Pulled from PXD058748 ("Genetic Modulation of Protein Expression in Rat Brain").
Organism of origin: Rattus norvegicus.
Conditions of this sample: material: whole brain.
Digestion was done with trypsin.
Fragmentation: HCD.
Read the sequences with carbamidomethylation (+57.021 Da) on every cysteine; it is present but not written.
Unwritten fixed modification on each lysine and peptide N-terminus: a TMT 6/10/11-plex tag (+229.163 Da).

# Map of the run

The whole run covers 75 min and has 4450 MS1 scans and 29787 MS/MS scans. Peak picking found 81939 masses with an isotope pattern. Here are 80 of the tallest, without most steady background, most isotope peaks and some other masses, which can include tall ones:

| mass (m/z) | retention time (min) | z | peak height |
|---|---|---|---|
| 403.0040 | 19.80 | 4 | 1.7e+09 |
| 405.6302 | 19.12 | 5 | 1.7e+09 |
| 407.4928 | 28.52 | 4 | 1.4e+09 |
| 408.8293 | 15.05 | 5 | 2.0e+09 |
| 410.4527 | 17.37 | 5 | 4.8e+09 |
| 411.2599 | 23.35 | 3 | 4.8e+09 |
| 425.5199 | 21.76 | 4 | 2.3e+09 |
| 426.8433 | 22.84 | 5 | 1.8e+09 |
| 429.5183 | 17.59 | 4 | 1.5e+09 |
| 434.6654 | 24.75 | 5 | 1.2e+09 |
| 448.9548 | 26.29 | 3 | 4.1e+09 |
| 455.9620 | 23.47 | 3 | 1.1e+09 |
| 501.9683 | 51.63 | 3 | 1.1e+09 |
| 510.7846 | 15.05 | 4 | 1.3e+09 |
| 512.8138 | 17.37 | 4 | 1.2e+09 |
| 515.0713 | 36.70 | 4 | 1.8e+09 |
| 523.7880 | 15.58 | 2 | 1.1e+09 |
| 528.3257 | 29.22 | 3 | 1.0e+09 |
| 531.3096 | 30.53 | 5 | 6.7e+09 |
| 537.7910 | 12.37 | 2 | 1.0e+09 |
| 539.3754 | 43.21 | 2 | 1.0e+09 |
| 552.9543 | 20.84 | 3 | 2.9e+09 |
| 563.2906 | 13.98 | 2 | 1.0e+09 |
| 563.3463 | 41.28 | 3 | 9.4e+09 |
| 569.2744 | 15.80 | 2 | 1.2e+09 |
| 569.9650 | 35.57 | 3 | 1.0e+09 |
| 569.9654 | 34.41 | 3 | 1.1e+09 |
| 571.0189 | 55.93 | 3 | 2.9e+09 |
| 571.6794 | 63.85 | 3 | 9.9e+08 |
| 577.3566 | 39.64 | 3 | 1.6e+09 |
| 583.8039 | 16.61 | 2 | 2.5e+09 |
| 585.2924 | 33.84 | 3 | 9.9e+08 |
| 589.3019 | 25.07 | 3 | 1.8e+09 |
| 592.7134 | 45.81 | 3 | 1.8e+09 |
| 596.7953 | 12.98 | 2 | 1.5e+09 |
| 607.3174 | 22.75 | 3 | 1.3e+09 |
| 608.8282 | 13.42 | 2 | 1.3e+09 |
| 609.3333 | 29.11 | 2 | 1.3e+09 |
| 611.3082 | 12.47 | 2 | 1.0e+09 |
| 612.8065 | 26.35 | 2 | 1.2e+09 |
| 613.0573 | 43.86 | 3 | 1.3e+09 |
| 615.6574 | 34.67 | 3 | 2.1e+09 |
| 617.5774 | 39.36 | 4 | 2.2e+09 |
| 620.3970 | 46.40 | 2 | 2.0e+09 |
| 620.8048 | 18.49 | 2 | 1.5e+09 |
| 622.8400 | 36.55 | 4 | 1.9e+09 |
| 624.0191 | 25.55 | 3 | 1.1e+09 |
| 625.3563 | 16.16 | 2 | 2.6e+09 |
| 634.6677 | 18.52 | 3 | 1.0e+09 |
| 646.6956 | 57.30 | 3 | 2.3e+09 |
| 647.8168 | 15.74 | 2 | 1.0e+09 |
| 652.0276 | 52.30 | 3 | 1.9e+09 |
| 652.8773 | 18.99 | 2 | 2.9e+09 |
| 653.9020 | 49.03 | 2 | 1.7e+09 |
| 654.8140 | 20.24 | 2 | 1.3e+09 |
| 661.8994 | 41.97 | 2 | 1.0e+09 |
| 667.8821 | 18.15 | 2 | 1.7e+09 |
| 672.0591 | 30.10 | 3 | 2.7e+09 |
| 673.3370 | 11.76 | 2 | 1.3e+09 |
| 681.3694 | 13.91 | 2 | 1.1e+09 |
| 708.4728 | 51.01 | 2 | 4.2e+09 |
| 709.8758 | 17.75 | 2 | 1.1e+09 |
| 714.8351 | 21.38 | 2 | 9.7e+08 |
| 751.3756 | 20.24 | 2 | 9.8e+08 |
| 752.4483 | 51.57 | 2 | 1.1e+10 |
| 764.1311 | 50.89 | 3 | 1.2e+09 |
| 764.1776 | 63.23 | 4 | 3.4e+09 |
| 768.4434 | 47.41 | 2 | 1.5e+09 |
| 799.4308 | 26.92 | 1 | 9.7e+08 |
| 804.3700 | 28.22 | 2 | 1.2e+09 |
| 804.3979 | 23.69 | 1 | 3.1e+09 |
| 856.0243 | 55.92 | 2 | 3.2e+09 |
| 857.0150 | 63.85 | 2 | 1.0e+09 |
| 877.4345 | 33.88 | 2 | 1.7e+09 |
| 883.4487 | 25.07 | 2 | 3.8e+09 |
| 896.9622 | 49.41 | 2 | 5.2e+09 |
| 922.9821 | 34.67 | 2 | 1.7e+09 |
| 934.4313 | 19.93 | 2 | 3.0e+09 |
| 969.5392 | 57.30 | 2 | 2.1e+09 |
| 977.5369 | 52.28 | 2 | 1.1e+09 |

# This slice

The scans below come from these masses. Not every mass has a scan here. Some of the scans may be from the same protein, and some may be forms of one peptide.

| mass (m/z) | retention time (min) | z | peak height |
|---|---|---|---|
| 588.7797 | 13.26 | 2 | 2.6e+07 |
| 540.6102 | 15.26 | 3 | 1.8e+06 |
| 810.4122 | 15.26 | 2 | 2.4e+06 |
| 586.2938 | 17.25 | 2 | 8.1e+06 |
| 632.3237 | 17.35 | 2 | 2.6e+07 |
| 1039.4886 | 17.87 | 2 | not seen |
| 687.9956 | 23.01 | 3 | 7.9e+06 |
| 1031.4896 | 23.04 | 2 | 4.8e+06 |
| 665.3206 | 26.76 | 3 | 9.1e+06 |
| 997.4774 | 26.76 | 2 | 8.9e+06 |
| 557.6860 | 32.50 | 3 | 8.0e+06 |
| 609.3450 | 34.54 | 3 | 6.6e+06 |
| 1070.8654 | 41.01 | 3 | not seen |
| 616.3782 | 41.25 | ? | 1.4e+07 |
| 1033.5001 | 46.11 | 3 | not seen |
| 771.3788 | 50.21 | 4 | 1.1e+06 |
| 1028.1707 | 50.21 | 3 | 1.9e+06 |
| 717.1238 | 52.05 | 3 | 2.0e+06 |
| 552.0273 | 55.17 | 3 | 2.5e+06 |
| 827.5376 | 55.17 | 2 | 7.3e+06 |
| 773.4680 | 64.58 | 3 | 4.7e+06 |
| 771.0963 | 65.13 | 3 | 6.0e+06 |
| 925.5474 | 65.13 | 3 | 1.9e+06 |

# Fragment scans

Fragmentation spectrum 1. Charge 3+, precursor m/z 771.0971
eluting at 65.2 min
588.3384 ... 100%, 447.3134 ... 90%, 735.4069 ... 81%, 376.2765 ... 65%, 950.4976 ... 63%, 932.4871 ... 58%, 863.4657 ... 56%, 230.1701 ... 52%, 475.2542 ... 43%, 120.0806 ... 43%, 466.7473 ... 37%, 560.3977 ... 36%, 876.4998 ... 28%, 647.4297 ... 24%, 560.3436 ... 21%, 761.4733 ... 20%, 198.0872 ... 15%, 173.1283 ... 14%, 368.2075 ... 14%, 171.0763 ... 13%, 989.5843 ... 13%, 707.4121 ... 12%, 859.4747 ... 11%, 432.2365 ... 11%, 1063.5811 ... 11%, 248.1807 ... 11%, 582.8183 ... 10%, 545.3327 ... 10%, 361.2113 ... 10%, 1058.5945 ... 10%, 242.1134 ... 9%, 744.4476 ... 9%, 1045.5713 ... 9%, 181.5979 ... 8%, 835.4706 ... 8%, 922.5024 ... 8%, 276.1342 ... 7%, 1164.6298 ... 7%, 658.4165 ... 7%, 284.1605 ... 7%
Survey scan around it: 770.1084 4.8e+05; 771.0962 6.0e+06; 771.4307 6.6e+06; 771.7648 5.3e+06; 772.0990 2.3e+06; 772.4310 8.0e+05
What each peak is:
120.0806,immonium F
230.1701,tag ion
276.1342,int FQ
361.2113,b1
376.2765,y1
447.3134,y2
475.2542,b2
560.3436,a3
560.3977,y3
588.3384,b3
647.4297,y4
707.4121,a4
735.4069,b4
744.4476,y5-NH3
761.4733,y5
835.4706,a5
859.4747,y6-NH3
863.4657,b5
876.4998,y6
922.5024,a6
932.4871,b6-H2O
950.4976,b6
989.5843,y7
1045.5713,b7-H2O
1063.5811,b7
1164.6298,b8
Peptide call: MNLFQSITSALDNSLAK (confidence 0.99)

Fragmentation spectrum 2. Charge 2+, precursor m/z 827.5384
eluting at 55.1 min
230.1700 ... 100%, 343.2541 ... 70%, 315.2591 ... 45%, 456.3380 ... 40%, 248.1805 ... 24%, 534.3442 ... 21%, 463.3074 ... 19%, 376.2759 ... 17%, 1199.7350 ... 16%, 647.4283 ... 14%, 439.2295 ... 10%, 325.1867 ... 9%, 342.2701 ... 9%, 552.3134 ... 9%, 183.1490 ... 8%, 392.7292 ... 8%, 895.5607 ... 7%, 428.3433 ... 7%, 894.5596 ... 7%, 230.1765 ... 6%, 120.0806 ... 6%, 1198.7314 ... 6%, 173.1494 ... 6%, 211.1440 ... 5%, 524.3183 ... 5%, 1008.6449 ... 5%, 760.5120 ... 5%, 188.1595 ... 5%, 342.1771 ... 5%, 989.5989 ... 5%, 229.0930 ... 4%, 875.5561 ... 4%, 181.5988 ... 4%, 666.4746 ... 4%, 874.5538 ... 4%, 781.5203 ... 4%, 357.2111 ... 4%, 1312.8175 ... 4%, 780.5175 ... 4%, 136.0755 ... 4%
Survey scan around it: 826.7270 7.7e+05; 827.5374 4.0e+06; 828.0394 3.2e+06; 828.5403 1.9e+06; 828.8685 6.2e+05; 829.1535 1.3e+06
What each peak is:
183.1490,int LP-CO
211.1440,int LP
229.0930,int NN
230.1700,tag ion
315.2591,a1
325.1867,int PLN
342.1771,int LNN
343.2541,b1
376.2759,y1
428.3433,a2
439.2295,int PLNN
456.3380,b2
463.3074,y2
534.3442,y3
552.3134,int PLNNL
647.4283,y4
666.4746,b4
760.5120,y5
780.5175,b5
874.5538,y6
875.5561,y6 isotope
894.5596,b6
895.5607,b6 isotope
1198.7314,y9
Peptide call: ILPLNNLLASK (confidence 0.99)

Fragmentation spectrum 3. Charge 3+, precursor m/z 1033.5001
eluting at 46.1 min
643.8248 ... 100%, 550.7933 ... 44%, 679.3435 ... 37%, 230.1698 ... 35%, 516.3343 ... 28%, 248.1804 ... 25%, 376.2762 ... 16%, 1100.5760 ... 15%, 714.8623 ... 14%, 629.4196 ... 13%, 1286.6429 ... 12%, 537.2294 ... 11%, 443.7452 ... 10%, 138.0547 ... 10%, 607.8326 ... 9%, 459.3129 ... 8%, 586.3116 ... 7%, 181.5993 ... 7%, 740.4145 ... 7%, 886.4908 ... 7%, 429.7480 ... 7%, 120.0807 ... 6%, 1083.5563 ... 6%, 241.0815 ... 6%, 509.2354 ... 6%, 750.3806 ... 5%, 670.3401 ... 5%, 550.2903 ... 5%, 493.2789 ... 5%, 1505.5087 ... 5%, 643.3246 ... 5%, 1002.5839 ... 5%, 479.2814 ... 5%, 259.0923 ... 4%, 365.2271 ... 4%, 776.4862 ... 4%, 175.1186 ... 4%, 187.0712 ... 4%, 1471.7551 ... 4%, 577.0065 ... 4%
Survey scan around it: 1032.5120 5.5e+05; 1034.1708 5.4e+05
What each peak is:
120.0807,immonium F
187.0712,int DA
230.1698,tag ion
241.0815,int EE-H2O
259.0923,int EE
376.2762,y1
443.7452,b5 2+
459.3129,y2-CH4SO
493.2789,b6 2+
516.3343,y3-CH4SO
550.7933,b7 2+
586.3116,b8 2+
629.4196,y4-CH4SO
643.8248,b9 2+
670.3401,b10-H2O 2+
679.3435,b10 2+
714.8623,b11 2+
740.4145,b4-NH3
750.3806,b12 2+
776.4862,y5-CH4SO
886.4908,b5
1083.5563,b7-NH3
1100.5760,b7
1286.6429,b9
Peptide call: LREEEVDADAAAAEEEDGEFLGM[+15.9949]K (confidence 0.90)

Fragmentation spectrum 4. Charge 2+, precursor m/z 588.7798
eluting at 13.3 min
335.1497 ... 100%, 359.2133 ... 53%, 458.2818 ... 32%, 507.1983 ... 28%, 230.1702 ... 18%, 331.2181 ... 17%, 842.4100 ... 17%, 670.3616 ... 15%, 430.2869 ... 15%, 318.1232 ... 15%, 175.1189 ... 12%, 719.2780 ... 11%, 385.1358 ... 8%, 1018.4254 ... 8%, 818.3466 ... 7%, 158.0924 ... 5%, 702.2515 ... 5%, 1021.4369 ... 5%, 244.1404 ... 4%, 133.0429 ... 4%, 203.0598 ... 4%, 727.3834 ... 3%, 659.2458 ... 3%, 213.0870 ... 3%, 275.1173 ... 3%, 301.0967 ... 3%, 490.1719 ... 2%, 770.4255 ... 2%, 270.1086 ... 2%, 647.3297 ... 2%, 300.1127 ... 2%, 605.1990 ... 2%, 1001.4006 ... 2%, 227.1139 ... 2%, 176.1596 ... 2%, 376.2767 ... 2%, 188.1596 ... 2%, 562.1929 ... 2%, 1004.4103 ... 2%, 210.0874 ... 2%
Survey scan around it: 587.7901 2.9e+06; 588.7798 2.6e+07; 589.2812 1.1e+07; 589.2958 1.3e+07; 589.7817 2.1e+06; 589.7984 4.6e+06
What each peak is:
133.0429,immonium C(cam)
158.0924,y1-NH3
175.1189,y1
213.0870,int PD
230.1702,tag ion
270.1086,int PDG
318.1232,y2-NH3
331.2181,a1
335.1497,y2
359.2133,b1
385.1358,int PDGD
430.2869,a2
458.2818,b2
490.1719,y4-NH3
507.1983,y4
605.1990,y5-NH3
670.3616,b4
702.2515,y6-NH3
719.2780,y6
727.3834,b5
818.3466,y7
842.4100,b6
Peptide call: EVPDGDCR (confidence 0.99)

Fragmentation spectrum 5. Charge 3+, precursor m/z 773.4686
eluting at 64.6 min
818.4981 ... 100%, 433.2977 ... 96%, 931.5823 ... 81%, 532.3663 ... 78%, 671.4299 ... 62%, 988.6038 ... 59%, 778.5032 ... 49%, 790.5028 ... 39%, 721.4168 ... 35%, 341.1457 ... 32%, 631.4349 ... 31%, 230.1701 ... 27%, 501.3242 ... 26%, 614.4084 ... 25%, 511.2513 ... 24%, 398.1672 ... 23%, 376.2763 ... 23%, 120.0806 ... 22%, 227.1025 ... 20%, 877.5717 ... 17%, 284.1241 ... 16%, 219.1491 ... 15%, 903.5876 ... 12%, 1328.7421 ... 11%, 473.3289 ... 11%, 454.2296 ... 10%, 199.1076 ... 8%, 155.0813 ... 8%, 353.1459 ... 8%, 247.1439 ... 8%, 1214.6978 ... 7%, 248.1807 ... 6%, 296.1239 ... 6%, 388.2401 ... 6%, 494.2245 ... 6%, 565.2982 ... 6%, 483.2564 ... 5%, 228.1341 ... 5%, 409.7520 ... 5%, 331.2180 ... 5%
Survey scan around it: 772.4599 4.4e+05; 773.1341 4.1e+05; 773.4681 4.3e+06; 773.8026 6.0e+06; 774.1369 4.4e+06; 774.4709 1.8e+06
What each peak is:
120.0806,immonium F
155.0813,int GP
199.1076,int PE-CO
219.1491,int VF-CO
227.1025,int PE
228.1341,int NL
230.1701,tag ion
247.1439,int VF
284.1241,int GPE
331.2180,b1
341.1457,int PEN
376.2763,y1
388.2401,b2
398.1672,int GPEN
433.2977,y2
454.2296,int PENL
473.3289,a3
501.3242,b3
532.3663,y3
614.4084,b4
631.4349,y4
671.4299,b5
778.5032,y5
790.5028,a6
818.4981,b6
877.5717,y6
903.5876,a7
931.5823,b7
988.6038,b8
1214.6978,b10
1328.7421,b11
Peptide call: TGLLGFIGPENLVFVVGK (confidence 0.99)

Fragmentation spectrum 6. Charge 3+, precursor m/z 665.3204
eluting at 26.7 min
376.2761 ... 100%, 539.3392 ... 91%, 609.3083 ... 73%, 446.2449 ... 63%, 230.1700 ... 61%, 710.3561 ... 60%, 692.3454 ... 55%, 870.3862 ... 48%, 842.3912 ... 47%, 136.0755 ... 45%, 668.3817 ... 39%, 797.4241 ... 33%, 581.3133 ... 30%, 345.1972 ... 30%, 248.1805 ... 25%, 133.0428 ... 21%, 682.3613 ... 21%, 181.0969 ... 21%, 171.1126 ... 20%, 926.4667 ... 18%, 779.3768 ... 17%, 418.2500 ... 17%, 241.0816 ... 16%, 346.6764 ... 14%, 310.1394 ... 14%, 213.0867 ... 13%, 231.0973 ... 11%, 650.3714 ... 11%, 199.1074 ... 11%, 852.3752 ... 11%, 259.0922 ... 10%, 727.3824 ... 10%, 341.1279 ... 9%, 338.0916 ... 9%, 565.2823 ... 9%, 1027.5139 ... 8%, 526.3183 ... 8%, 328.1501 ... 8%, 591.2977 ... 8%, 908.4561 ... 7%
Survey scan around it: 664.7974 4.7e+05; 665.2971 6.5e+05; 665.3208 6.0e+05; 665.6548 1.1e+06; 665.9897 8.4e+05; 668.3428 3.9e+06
What each peak is:
133.0428,immonium C(cam)
136.0755,immonium Y
171.1126,int PT-CO
181.0969,int PT-H2O
199.1074,int PT
213.0867,int TE-H2O
230.1700,tag ion
231.0973,int TE
241.0816,int EE-H2O
259.0922,int EE
310.1394,int PTE-H2O
328.1501,int PTE
345.1972,b1
376.2761,y1
418.2500,a2
446.2449,b2
539.3392,y2
581.3133,a3
591.2977,b3-H2O
609.3083,b3
650.3714,y3-H2O
668.3817,y3
682.3613,a4
692.3454,b4-H2O
710.3561,b4
797.4241,y4
842.3912,a5
852.3752,b5-H2O
870.3862,b5
908.4561,y5-H2O
926.4667,y5
1027.5139,y6
Peptide call: DTYTCPTEEEYK (confidence 0.99)

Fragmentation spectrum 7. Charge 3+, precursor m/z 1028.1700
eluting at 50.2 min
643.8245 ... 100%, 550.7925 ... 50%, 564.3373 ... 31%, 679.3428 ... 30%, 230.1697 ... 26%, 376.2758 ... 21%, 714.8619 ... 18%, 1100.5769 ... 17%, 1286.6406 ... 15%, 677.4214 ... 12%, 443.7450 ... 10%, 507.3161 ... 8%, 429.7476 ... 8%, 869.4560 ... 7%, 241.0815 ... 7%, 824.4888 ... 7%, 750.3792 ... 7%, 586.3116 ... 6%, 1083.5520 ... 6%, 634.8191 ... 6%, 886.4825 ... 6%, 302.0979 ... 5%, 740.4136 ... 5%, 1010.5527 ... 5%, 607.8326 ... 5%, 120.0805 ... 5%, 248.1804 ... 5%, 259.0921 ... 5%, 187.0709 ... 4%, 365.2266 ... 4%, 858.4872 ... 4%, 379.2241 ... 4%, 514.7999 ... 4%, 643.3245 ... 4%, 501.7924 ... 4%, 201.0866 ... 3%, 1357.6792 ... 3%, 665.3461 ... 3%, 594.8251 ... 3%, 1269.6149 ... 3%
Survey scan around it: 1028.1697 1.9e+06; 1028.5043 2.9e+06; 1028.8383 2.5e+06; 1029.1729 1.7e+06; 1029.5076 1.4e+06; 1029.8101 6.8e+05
Relative to scan 3, this peptide measures about 15.99 Da lighter. The peaks in common include that scan's b7 2+, b8 2+, b9, b9 2+, b10 2+, b11 2+, b12 2+ and y1.
What each peak is:
120.0805,immonium F
187.0709,int DA
201.0866,int AE
230.1697,tag ion
241.0815,int EE-H2O
259.0921,int EE
302.0979,int DAD
376.2758,y1
379.2241,b4 2+
443.7450,b5 2+
507.3161,y2
550.7925,b7 2+
564.3373,y3
586.3116,b8 2+
634.8191,b9-H2O 2+
643.8245,b9 2+
677.4214,y4
679.3428,b10 2+
714.8619,b11 2+
740.4136,b4-NH3
750.3792,b12 2+
824.4888,y5
858.4872,a5
869.4560,b5-NH3
886.4825,b5
1010.5527,y7
1083.5520,b7-NH3
1100.5769,b7
1269.6149,b9-NH3
1286.6406,b9
1357.6792,b10
Peptide call: LREEEVDADAAAAEEEDGEFLGMK (confidence 0.99)

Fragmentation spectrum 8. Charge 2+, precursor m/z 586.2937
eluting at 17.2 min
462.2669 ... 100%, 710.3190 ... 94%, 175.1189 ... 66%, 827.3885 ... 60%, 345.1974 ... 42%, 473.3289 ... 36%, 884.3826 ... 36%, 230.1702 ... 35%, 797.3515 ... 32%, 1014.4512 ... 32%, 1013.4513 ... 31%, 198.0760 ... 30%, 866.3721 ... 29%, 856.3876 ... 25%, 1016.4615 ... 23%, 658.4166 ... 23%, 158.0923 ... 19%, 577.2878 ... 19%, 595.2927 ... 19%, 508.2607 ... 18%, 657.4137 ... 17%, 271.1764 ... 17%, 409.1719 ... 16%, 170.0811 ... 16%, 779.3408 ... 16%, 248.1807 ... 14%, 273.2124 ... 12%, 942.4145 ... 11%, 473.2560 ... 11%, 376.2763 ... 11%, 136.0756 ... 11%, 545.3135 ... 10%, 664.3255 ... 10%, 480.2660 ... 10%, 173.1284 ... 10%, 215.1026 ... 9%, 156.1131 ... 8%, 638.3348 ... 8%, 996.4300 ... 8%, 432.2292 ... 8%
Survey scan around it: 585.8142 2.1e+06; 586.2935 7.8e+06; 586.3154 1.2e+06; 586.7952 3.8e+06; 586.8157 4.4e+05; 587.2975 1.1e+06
What each peak is:
136.0756,immonium Y
158.0923,y1-NH3
175.1189,y1
230.1702,tag ion
271.1764,y2-NH3
345.1974,b1
462.2669,y4
480.2660,a2
508.2607,b2
577.2878,y5
595.2927,b3
664.3255,y6
710.3190,b4
779.3408,b5-H2O
797.3515,b5
827.3885,y7
856.3876,a6
866.3721,b6-H2O
884.3826,b6
Peptide call: DYSDSSLR (confidence 0.99)

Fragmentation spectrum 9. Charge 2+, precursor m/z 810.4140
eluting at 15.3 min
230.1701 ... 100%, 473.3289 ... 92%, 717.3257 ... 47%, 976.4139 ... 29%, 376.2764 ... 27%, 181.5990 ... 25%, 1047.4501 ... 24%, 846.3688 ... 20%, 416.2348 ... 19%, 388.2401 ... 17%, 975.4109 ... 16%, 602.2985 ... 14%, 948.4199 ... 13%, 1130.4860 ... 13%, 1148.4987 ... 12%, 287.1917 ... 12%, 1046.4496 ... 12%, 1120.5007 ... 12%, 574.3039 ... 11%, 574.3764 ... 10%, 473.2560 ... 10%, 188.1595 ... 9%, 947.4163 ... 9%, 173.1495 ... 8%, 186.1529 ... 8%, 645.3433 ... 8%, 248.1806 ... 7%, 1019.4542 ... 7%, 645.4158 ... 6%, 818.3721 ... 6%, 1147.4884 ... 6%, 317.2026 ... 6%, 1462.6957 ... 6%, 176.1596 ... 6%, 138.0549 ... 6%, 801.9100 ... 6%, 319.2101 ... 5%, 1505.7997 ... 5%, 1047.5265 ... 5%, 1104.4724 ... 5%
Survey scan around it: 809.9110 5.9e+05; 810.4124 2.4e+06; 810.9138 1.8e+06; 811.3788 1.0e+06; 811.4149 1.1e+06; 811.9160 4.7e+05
What each peak is:
230.1701,tag ion
287.1917,b1
376.2764,y1
388.2401,a2
416.2348,b2
473.2560,b3
473.3289,y2
574.3039,a4
574.3764,y3
602.2985,b4
645.4158,y4
717.3257,b5
818.3721,a6
846.3688,b6
947.4163,a7
975.4109,b7
1046.4496,b8
1147.4884,b9
Peptide call: GEGEDEEATPK (confidence 0.99)

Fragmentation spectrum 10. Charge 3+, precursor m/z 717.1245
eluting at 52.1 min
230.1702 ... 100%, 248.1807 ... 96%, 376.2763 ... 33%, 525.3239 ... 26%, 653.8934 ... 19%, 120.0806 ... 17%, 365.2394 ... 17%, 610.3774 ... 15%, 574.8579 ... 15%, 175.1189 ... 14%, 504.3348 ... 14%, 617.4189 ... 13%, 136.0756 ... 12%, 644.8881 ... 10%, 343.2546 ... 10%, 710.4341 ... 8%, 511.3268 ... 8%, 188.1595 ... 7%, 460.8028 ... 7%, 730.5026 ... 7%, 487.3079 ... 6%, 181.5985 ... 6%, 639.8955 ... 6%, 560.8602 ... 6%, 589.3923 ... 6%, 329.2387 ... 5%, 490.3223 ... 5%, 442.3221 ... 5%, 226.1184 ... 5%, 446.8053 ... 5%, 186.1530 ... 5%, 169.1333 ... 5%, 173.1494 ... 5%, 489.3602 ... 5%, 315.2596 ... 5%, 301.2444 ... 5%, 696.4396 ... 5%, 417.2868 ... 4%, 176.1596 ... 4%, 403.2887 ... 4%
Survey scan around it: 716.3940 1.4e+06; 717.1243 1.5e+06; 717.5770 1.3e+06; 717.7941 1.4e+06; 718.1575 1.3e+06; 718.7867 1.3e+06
What each peak is:
136.0756,immonium Y
230.1702,tag ion
365.2394,a1
376.2763,y1
460.8028,b4 2+
487.3079,y2-NH3
504.3348,y2
525.3239,b5 2+
574.8579,b6 2+
610.3774,b7 2+
617.4189,y3
644.8881,b8-H2O 2+
653.8934,b8 2+
710.4341,b9 2+
730.5026,y4
Peptide call: YGKLEVASLLLQK (confidence 0.99)

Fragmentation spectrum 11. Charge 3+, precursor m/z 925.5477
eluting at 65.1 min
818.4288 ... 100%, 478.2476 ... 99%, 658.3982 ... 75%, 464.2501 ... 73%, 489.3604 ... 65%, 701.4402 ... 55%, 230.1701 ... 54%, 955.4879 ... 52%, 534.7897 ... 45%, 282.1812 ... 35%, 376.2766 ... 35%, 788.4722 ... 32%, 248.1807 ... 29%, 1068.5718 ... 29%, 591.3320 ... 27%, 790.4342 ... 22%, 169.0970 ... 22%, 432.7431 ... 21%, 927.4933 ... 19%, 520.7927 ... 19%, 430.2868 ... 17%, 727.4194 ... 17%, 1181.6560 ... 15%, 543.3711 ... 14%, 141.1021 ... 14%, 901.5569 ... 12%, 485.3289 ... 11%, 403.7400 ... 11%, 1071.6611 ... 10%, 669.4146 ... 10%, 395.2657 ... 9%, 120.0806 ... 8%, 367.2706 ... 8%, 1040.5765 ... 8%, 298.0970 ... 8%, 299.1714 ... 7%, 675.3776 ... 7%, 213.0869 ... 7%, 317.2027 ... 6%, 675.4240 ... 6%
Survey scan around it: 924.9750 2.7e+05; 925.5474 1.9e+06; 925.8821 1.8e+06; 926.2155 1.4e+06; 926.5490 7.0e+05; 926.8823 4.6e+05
What each peak is:
141.1021,int PA-CO
169.0970,int PA
213.0869,int PD
230.1701,tag ion
282.1812,int IPA
298.0970,int CH
299.1714,int LQG
317.2027,b1
376.2766,y1
395.2657,int IIPA
430.2868,b2
478.2476,b6 2+
489.3604,y2
534.7897,b7 2+
543.3711,b3
591.3320,b8 2+
658.3982,b4
675.3776,b10 2+
701.4402,y4
788.4722,y5
790.4342,a5
818.4288,b5
901.5569,y6
927.4933,a6
955.4879,b6
1040.5765,a7
1068.5718,b7
1071.6611,y8
1181.6560,b8
Peptide call: SLLDCHIIPALLQGLLSPDLK (confidence 0.99)

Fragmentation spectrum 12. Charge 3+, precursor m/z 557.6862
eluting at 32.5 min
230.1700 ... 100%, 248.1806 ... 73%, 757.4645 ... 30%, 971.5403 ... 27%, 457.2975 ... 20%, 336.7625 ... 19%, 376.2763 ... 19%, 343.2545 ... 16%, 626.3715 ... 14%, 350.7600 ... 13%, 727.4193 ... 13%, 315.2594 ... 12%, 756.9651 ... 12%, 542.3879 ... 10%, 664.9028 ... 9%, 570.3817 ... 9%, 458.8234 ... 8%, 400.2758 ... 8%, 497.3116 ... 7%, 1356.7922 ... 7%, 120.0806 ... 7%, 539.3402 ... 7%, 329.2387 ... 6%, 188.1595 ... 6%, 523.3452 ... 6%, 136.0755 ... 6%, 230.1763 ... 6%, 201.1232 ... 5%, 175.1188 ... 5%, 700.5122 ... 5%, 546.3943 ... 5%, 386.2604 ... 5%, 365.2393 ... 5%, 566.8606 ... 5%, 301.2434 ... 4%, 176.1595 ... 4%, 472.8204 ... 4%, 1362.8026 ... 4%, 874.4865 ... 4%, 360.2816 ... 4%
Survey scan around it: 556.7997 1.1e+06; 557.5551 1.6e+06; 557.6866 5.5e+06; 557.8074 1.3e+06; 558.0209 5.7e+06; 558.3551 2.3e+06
What each peak is:
120.0806,immonium F
136.0755,immonium Y
230.1700,tag ion
315.2594,a1
343.2545,b1
350.7600,b2 2+
376.2763,y1
472.8204,b4 2+
523.3452,b5 2+
539.3402,y2
566.8606,b6 2+
626.3715,y3
664.9028,y7 2+
700.5122,b2
727.4193,y4
874.4865,y5
971.5403,y6
Peptide call: LKPFTSYK (confidence 0.99)

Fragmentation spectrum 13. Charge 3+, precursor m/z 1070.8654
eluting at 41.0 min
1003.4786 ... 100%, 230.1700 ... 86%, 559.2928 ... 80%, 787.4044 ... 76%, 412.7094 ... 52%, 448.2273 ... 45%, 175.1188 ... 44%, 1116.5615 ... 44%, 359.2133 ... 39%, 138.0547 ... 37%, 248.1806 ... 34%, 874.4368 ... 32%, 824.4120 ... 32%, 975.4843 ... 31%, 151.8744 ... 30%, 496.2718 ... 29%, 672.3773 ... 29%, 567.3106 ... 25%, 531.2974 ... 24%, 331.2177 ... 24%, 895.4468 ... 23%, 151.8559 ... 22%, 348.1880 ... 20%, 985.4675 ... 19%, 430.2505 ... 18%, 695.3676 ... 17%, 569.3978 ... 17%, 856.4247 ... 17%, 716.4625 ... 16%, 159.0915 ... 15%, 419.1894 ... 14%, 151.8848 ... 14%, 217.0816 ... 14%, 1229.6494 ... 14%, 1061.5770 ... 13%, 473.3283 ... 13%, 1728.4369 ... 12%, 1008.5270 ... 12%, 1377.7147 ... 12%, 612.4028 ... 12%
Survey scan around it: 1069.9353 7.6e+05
What each peak is:
175.1188,y1
217.0816,int SE
230.1700,tag ion
331.2177,a1
359.2133,b1
430.2505,b2
531.2974,y7 2+
559.2928,b3
612.4028,y3-NH3
672.3773,b4
716.4625,y4
787.4044,b5
856.4247,b6-H2O
874.4368,b6
975.4843,a7
985.4675,b7-H2O
1003.4786,b7
1061.5770,y7
1116.5615,b8
1229.6494,b9
1377.7147,y11
Peptide call: EAELDSELIIESCDASSASEESPKR (confidence 0.99)

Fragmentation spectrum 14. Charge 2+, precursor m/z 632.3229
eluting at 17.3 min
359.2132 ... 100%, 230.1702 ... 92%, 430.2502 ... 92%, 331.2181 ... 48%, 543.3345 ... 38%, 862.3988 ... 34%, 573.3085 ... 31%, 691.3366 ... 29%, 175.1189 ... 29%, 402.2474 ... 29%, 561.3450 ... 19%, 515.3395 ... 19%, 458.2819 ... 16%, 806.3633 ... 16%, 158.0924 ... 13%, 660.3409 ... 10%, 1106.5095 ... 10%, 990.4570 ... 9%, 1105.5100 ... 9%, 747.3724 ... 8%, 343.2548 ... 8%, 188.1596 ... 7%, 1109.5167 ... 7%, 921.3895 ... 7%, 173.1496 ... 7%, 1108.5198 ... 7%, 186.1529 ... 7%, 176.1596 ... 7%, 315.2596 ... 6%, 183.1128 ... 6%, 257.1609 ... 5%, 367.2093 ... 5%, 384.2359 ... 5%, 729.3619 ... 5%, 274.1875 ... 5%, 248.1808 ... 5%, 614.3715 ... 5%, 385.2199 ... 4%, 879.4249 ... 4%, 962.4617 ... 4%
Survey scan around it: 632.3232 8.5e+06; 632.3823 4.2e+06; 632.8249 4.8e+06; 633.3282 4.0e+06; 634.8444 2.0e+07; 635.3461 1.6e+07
What each peak is:
158.0924,y1-NH3
175.1189,y1
230.1702,tag ion
257.1609,y2-NH3
274.1875,y2
315.2596,a1
343.2548,b1
384.2359,y3-H2O
385.2199,y3-NH3
402.2474,y3
458.2819,b2
573.3085,b3
660.3409,b4
691.3366,y6
729.3619,b5-H2O
747.3724,b5
806.3633,y7
862.3988,b6
921.3895,y8
962.4617,a7
990.4570,b7
Peptide call: LDDSSDQVR (confidence 0.99)

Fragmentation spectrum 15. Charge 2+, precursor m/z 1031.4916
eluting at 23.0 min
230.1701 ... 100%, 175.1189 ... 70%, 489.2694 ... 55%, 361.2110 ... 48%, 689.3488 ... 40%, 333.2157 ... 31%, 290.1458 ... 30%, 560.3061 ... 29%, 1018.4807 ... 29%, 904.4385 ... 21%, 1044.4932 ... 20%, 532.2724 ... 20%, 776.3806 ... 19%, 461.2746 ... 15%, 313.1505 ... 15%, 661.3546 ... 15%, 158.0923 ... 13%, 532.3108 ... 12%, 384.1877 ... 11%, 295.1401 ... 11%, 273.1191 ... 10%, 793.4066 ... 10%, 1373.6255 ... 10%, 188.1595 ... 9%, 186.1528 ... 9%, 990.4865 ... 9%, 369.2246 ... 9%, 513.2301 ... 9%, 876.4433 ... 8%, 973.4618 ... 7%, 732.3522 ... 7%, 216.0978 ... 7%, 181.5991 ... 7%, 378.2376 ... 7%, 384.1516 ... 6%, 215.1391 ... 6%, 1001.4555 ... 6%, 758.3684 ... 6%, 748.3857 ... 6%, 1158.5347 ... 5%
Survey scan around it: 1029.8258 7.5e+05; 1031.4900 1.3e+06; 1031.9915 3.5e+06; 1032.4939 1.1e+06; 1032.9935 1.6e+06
What each peak is:
158.0923,y1-NH3
175.1189,y1
216.0978,int SQ
230.1701,tag ion
273.1191,y2-NH3
290.1458,y2
295.1401,int NPT-H2O
313.1505,int NPT
333.2157,a1
361.2110,b1
384.1877,int PTNA
461.2746,a2
489.2694,b2
513.2301,int PTNAE
532.2724,y4
532.3108,a3
560.3061,b3
661.3546,a4
689.3488,b4
732.3522,y6
748.3857,a5
758.3684,b5-H2O
776.3806,b5
876.4433,a6
904.4385,b6
990.4865,a7
1001.4555,b7-NH3
1018.4807,b7
1044.4932,y9
1158.5347,y10
1373.6255,y12
Peptide call: MQAESQNPTNAELEDR (confidence 0.99)

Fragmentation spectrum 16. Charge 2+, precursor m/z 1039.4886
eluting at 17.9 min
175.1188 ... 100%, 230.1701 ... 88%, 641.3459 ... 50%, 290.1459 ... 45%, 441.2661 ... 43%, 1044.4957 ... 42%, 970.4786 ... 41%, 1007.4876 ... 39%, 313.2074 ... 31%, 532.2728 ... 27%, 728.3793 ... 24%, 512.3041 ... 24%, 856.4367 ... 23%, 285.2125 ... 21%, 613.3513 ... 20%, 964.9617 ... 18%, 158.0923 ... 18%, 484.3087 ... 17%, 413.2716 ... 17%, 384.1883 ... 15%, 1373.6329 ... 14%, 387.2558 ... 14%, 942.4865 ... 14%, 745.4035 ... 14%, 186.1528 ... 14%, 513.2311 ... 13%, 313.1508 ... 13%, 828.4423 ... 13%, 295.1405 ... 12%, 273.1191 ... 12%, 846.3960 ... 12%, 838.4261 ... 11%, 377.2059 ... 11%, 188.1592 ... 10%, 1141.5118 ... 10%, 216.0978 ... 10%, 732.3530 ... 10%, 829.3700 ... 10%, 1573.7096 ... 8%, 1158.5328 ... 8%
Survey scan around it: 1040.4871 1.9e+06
Relative to scan 15, the neutral mass is about 15.99 Da heavier. The peaks in common include scan 15's y1, y2, y4, y6, y9, y10 and y12. Moved by the same mass: scan 15's b1 to 377.2059.
What each peak is:
158.0923,y1-NH3
175.1188,y1
230.1701,tag ion
273.1191,y2-NH3
290.1459,y2
295.1405,int NPT-H2O
313.1508,int NPT
377.2059,b1
384.1883,int PTNA
441.2661,b2-CH4SO
512.3041,b3-CH4SO
513.2311,int PTNAE
532.2728,y4
641.3459,b4-CH4SO
728.3793,b5-CH4SO
732.3530,y6
829.3700,y7-NH3
846.3960,y7
856.4367,b6-CH4SO
970.4786,b7-CH4SO
1007.4876,prec-CH4SO 2+
1044.4957,y9
1141.5118,y10-NH3
1158.5328,y10
1373.6329,y12
1573.7096,y14
Peptide call: M[+15.9949]QAESQNPTNAELEDR (confidence 0.99)

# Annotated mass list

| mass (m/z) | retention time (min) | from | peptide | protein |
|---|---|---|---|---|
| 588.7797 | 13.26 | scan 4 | EVPDGDCR | Fscn1 |
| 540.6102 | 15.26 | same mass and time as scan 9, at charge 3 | GEGEDEEATPK | Rtn1 |
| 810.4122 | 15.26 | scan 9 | GEGEDEEATPK | Rtn1 |
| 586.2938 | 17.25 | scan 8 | DYSDSSLR | Tnks1bp1 |
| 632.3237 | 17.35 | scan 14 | LDDSSDQVR | Ank3 |
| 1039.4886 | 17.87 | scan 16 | M[+15.9949]QAESQNPTNAELEDR | Tnks1bp1 |
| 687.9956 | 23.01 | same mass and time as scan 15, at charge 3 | MQAESQNPTNAELEDR | Tnks1bp1 |
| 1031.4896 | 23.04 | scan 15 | MQAESQNPTNAELEDR | Tnks1bp1 |
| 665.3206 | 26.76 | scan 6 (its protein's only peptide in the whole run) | DTYTCPTEEEYK | Ggps1 (rests on one peptide) |
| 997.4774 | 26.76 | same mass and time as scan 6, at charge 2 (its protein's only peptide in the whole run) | DTYTCPTEEEYK | Ggps1 (rests on one peptide) |
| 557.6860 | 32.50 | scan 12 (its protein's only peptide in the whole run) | LKPFTSYK | Sdk2 (rests on one peptide) |
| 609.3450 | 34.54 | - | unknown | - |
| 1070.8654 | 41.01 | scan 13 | EAELDSELIIESCDASSASEESPKR | Rtn1 |
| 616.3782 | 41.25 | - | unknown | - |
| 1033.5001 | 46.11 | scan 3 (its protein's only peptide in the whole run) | LREEEVDADAAAAEEEDGEFLGM[+15.9949]K | Yipf3 (rests on one peptide) |
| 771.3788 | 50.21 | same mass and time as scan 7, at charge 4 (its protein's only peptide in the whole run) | LREEEVDADAAAAEEEDGEFLGMK | Yipf3 (rests on one peptide) |
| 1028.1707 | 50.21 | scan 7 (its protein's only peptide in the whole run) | LREEEVDADAAAAEEEDGEFLGMK | Yipf3 (rests on one peptide) |
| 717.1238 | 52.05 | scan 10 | YGKLEVASLLLQK | Ank3 |
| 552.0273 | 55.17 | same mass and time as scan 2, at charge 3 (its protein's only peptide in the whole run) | ILPLNNLLASK | Gabra3 (rests on one peptide) |
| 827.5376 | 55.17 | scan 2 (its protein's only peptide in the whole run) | ILPLNNLLASK | Gabra3 (rests on one peptide) |
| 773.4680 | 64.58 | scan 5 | TGLLGFIGPENLVFVVGK | Dip2a |
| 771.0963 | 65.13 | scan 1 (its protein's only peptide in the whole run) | MNLFQSITSALDNSLAK | Bckdhb (rests on one peptide) |
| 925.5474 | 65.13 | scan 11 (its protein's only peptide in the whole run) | SLLDCHIIPALLQGLLSPDLK | Armc8 (rests on one peptide) |

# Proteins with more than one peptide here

- Scans 8, 15 and 16: 2 peptides of Tankyrase 1 binding protein 1 (Tnks1bp1, D3ZF26). These scans cover residues 948-955 and 1051-1066 of its 1705 residues.
- Scans 9 and 13: 2 peptides of Reticulon (Rtn1, M0R608). These scans cover residues 26-36 and 459-483 of its 779 residues.
- Scans 10 and 14: 2 peptides of Ankyrin-3 (Ank3, O70511). These scans cover residues 583-595 and 2472-2480 of its 2622 residues.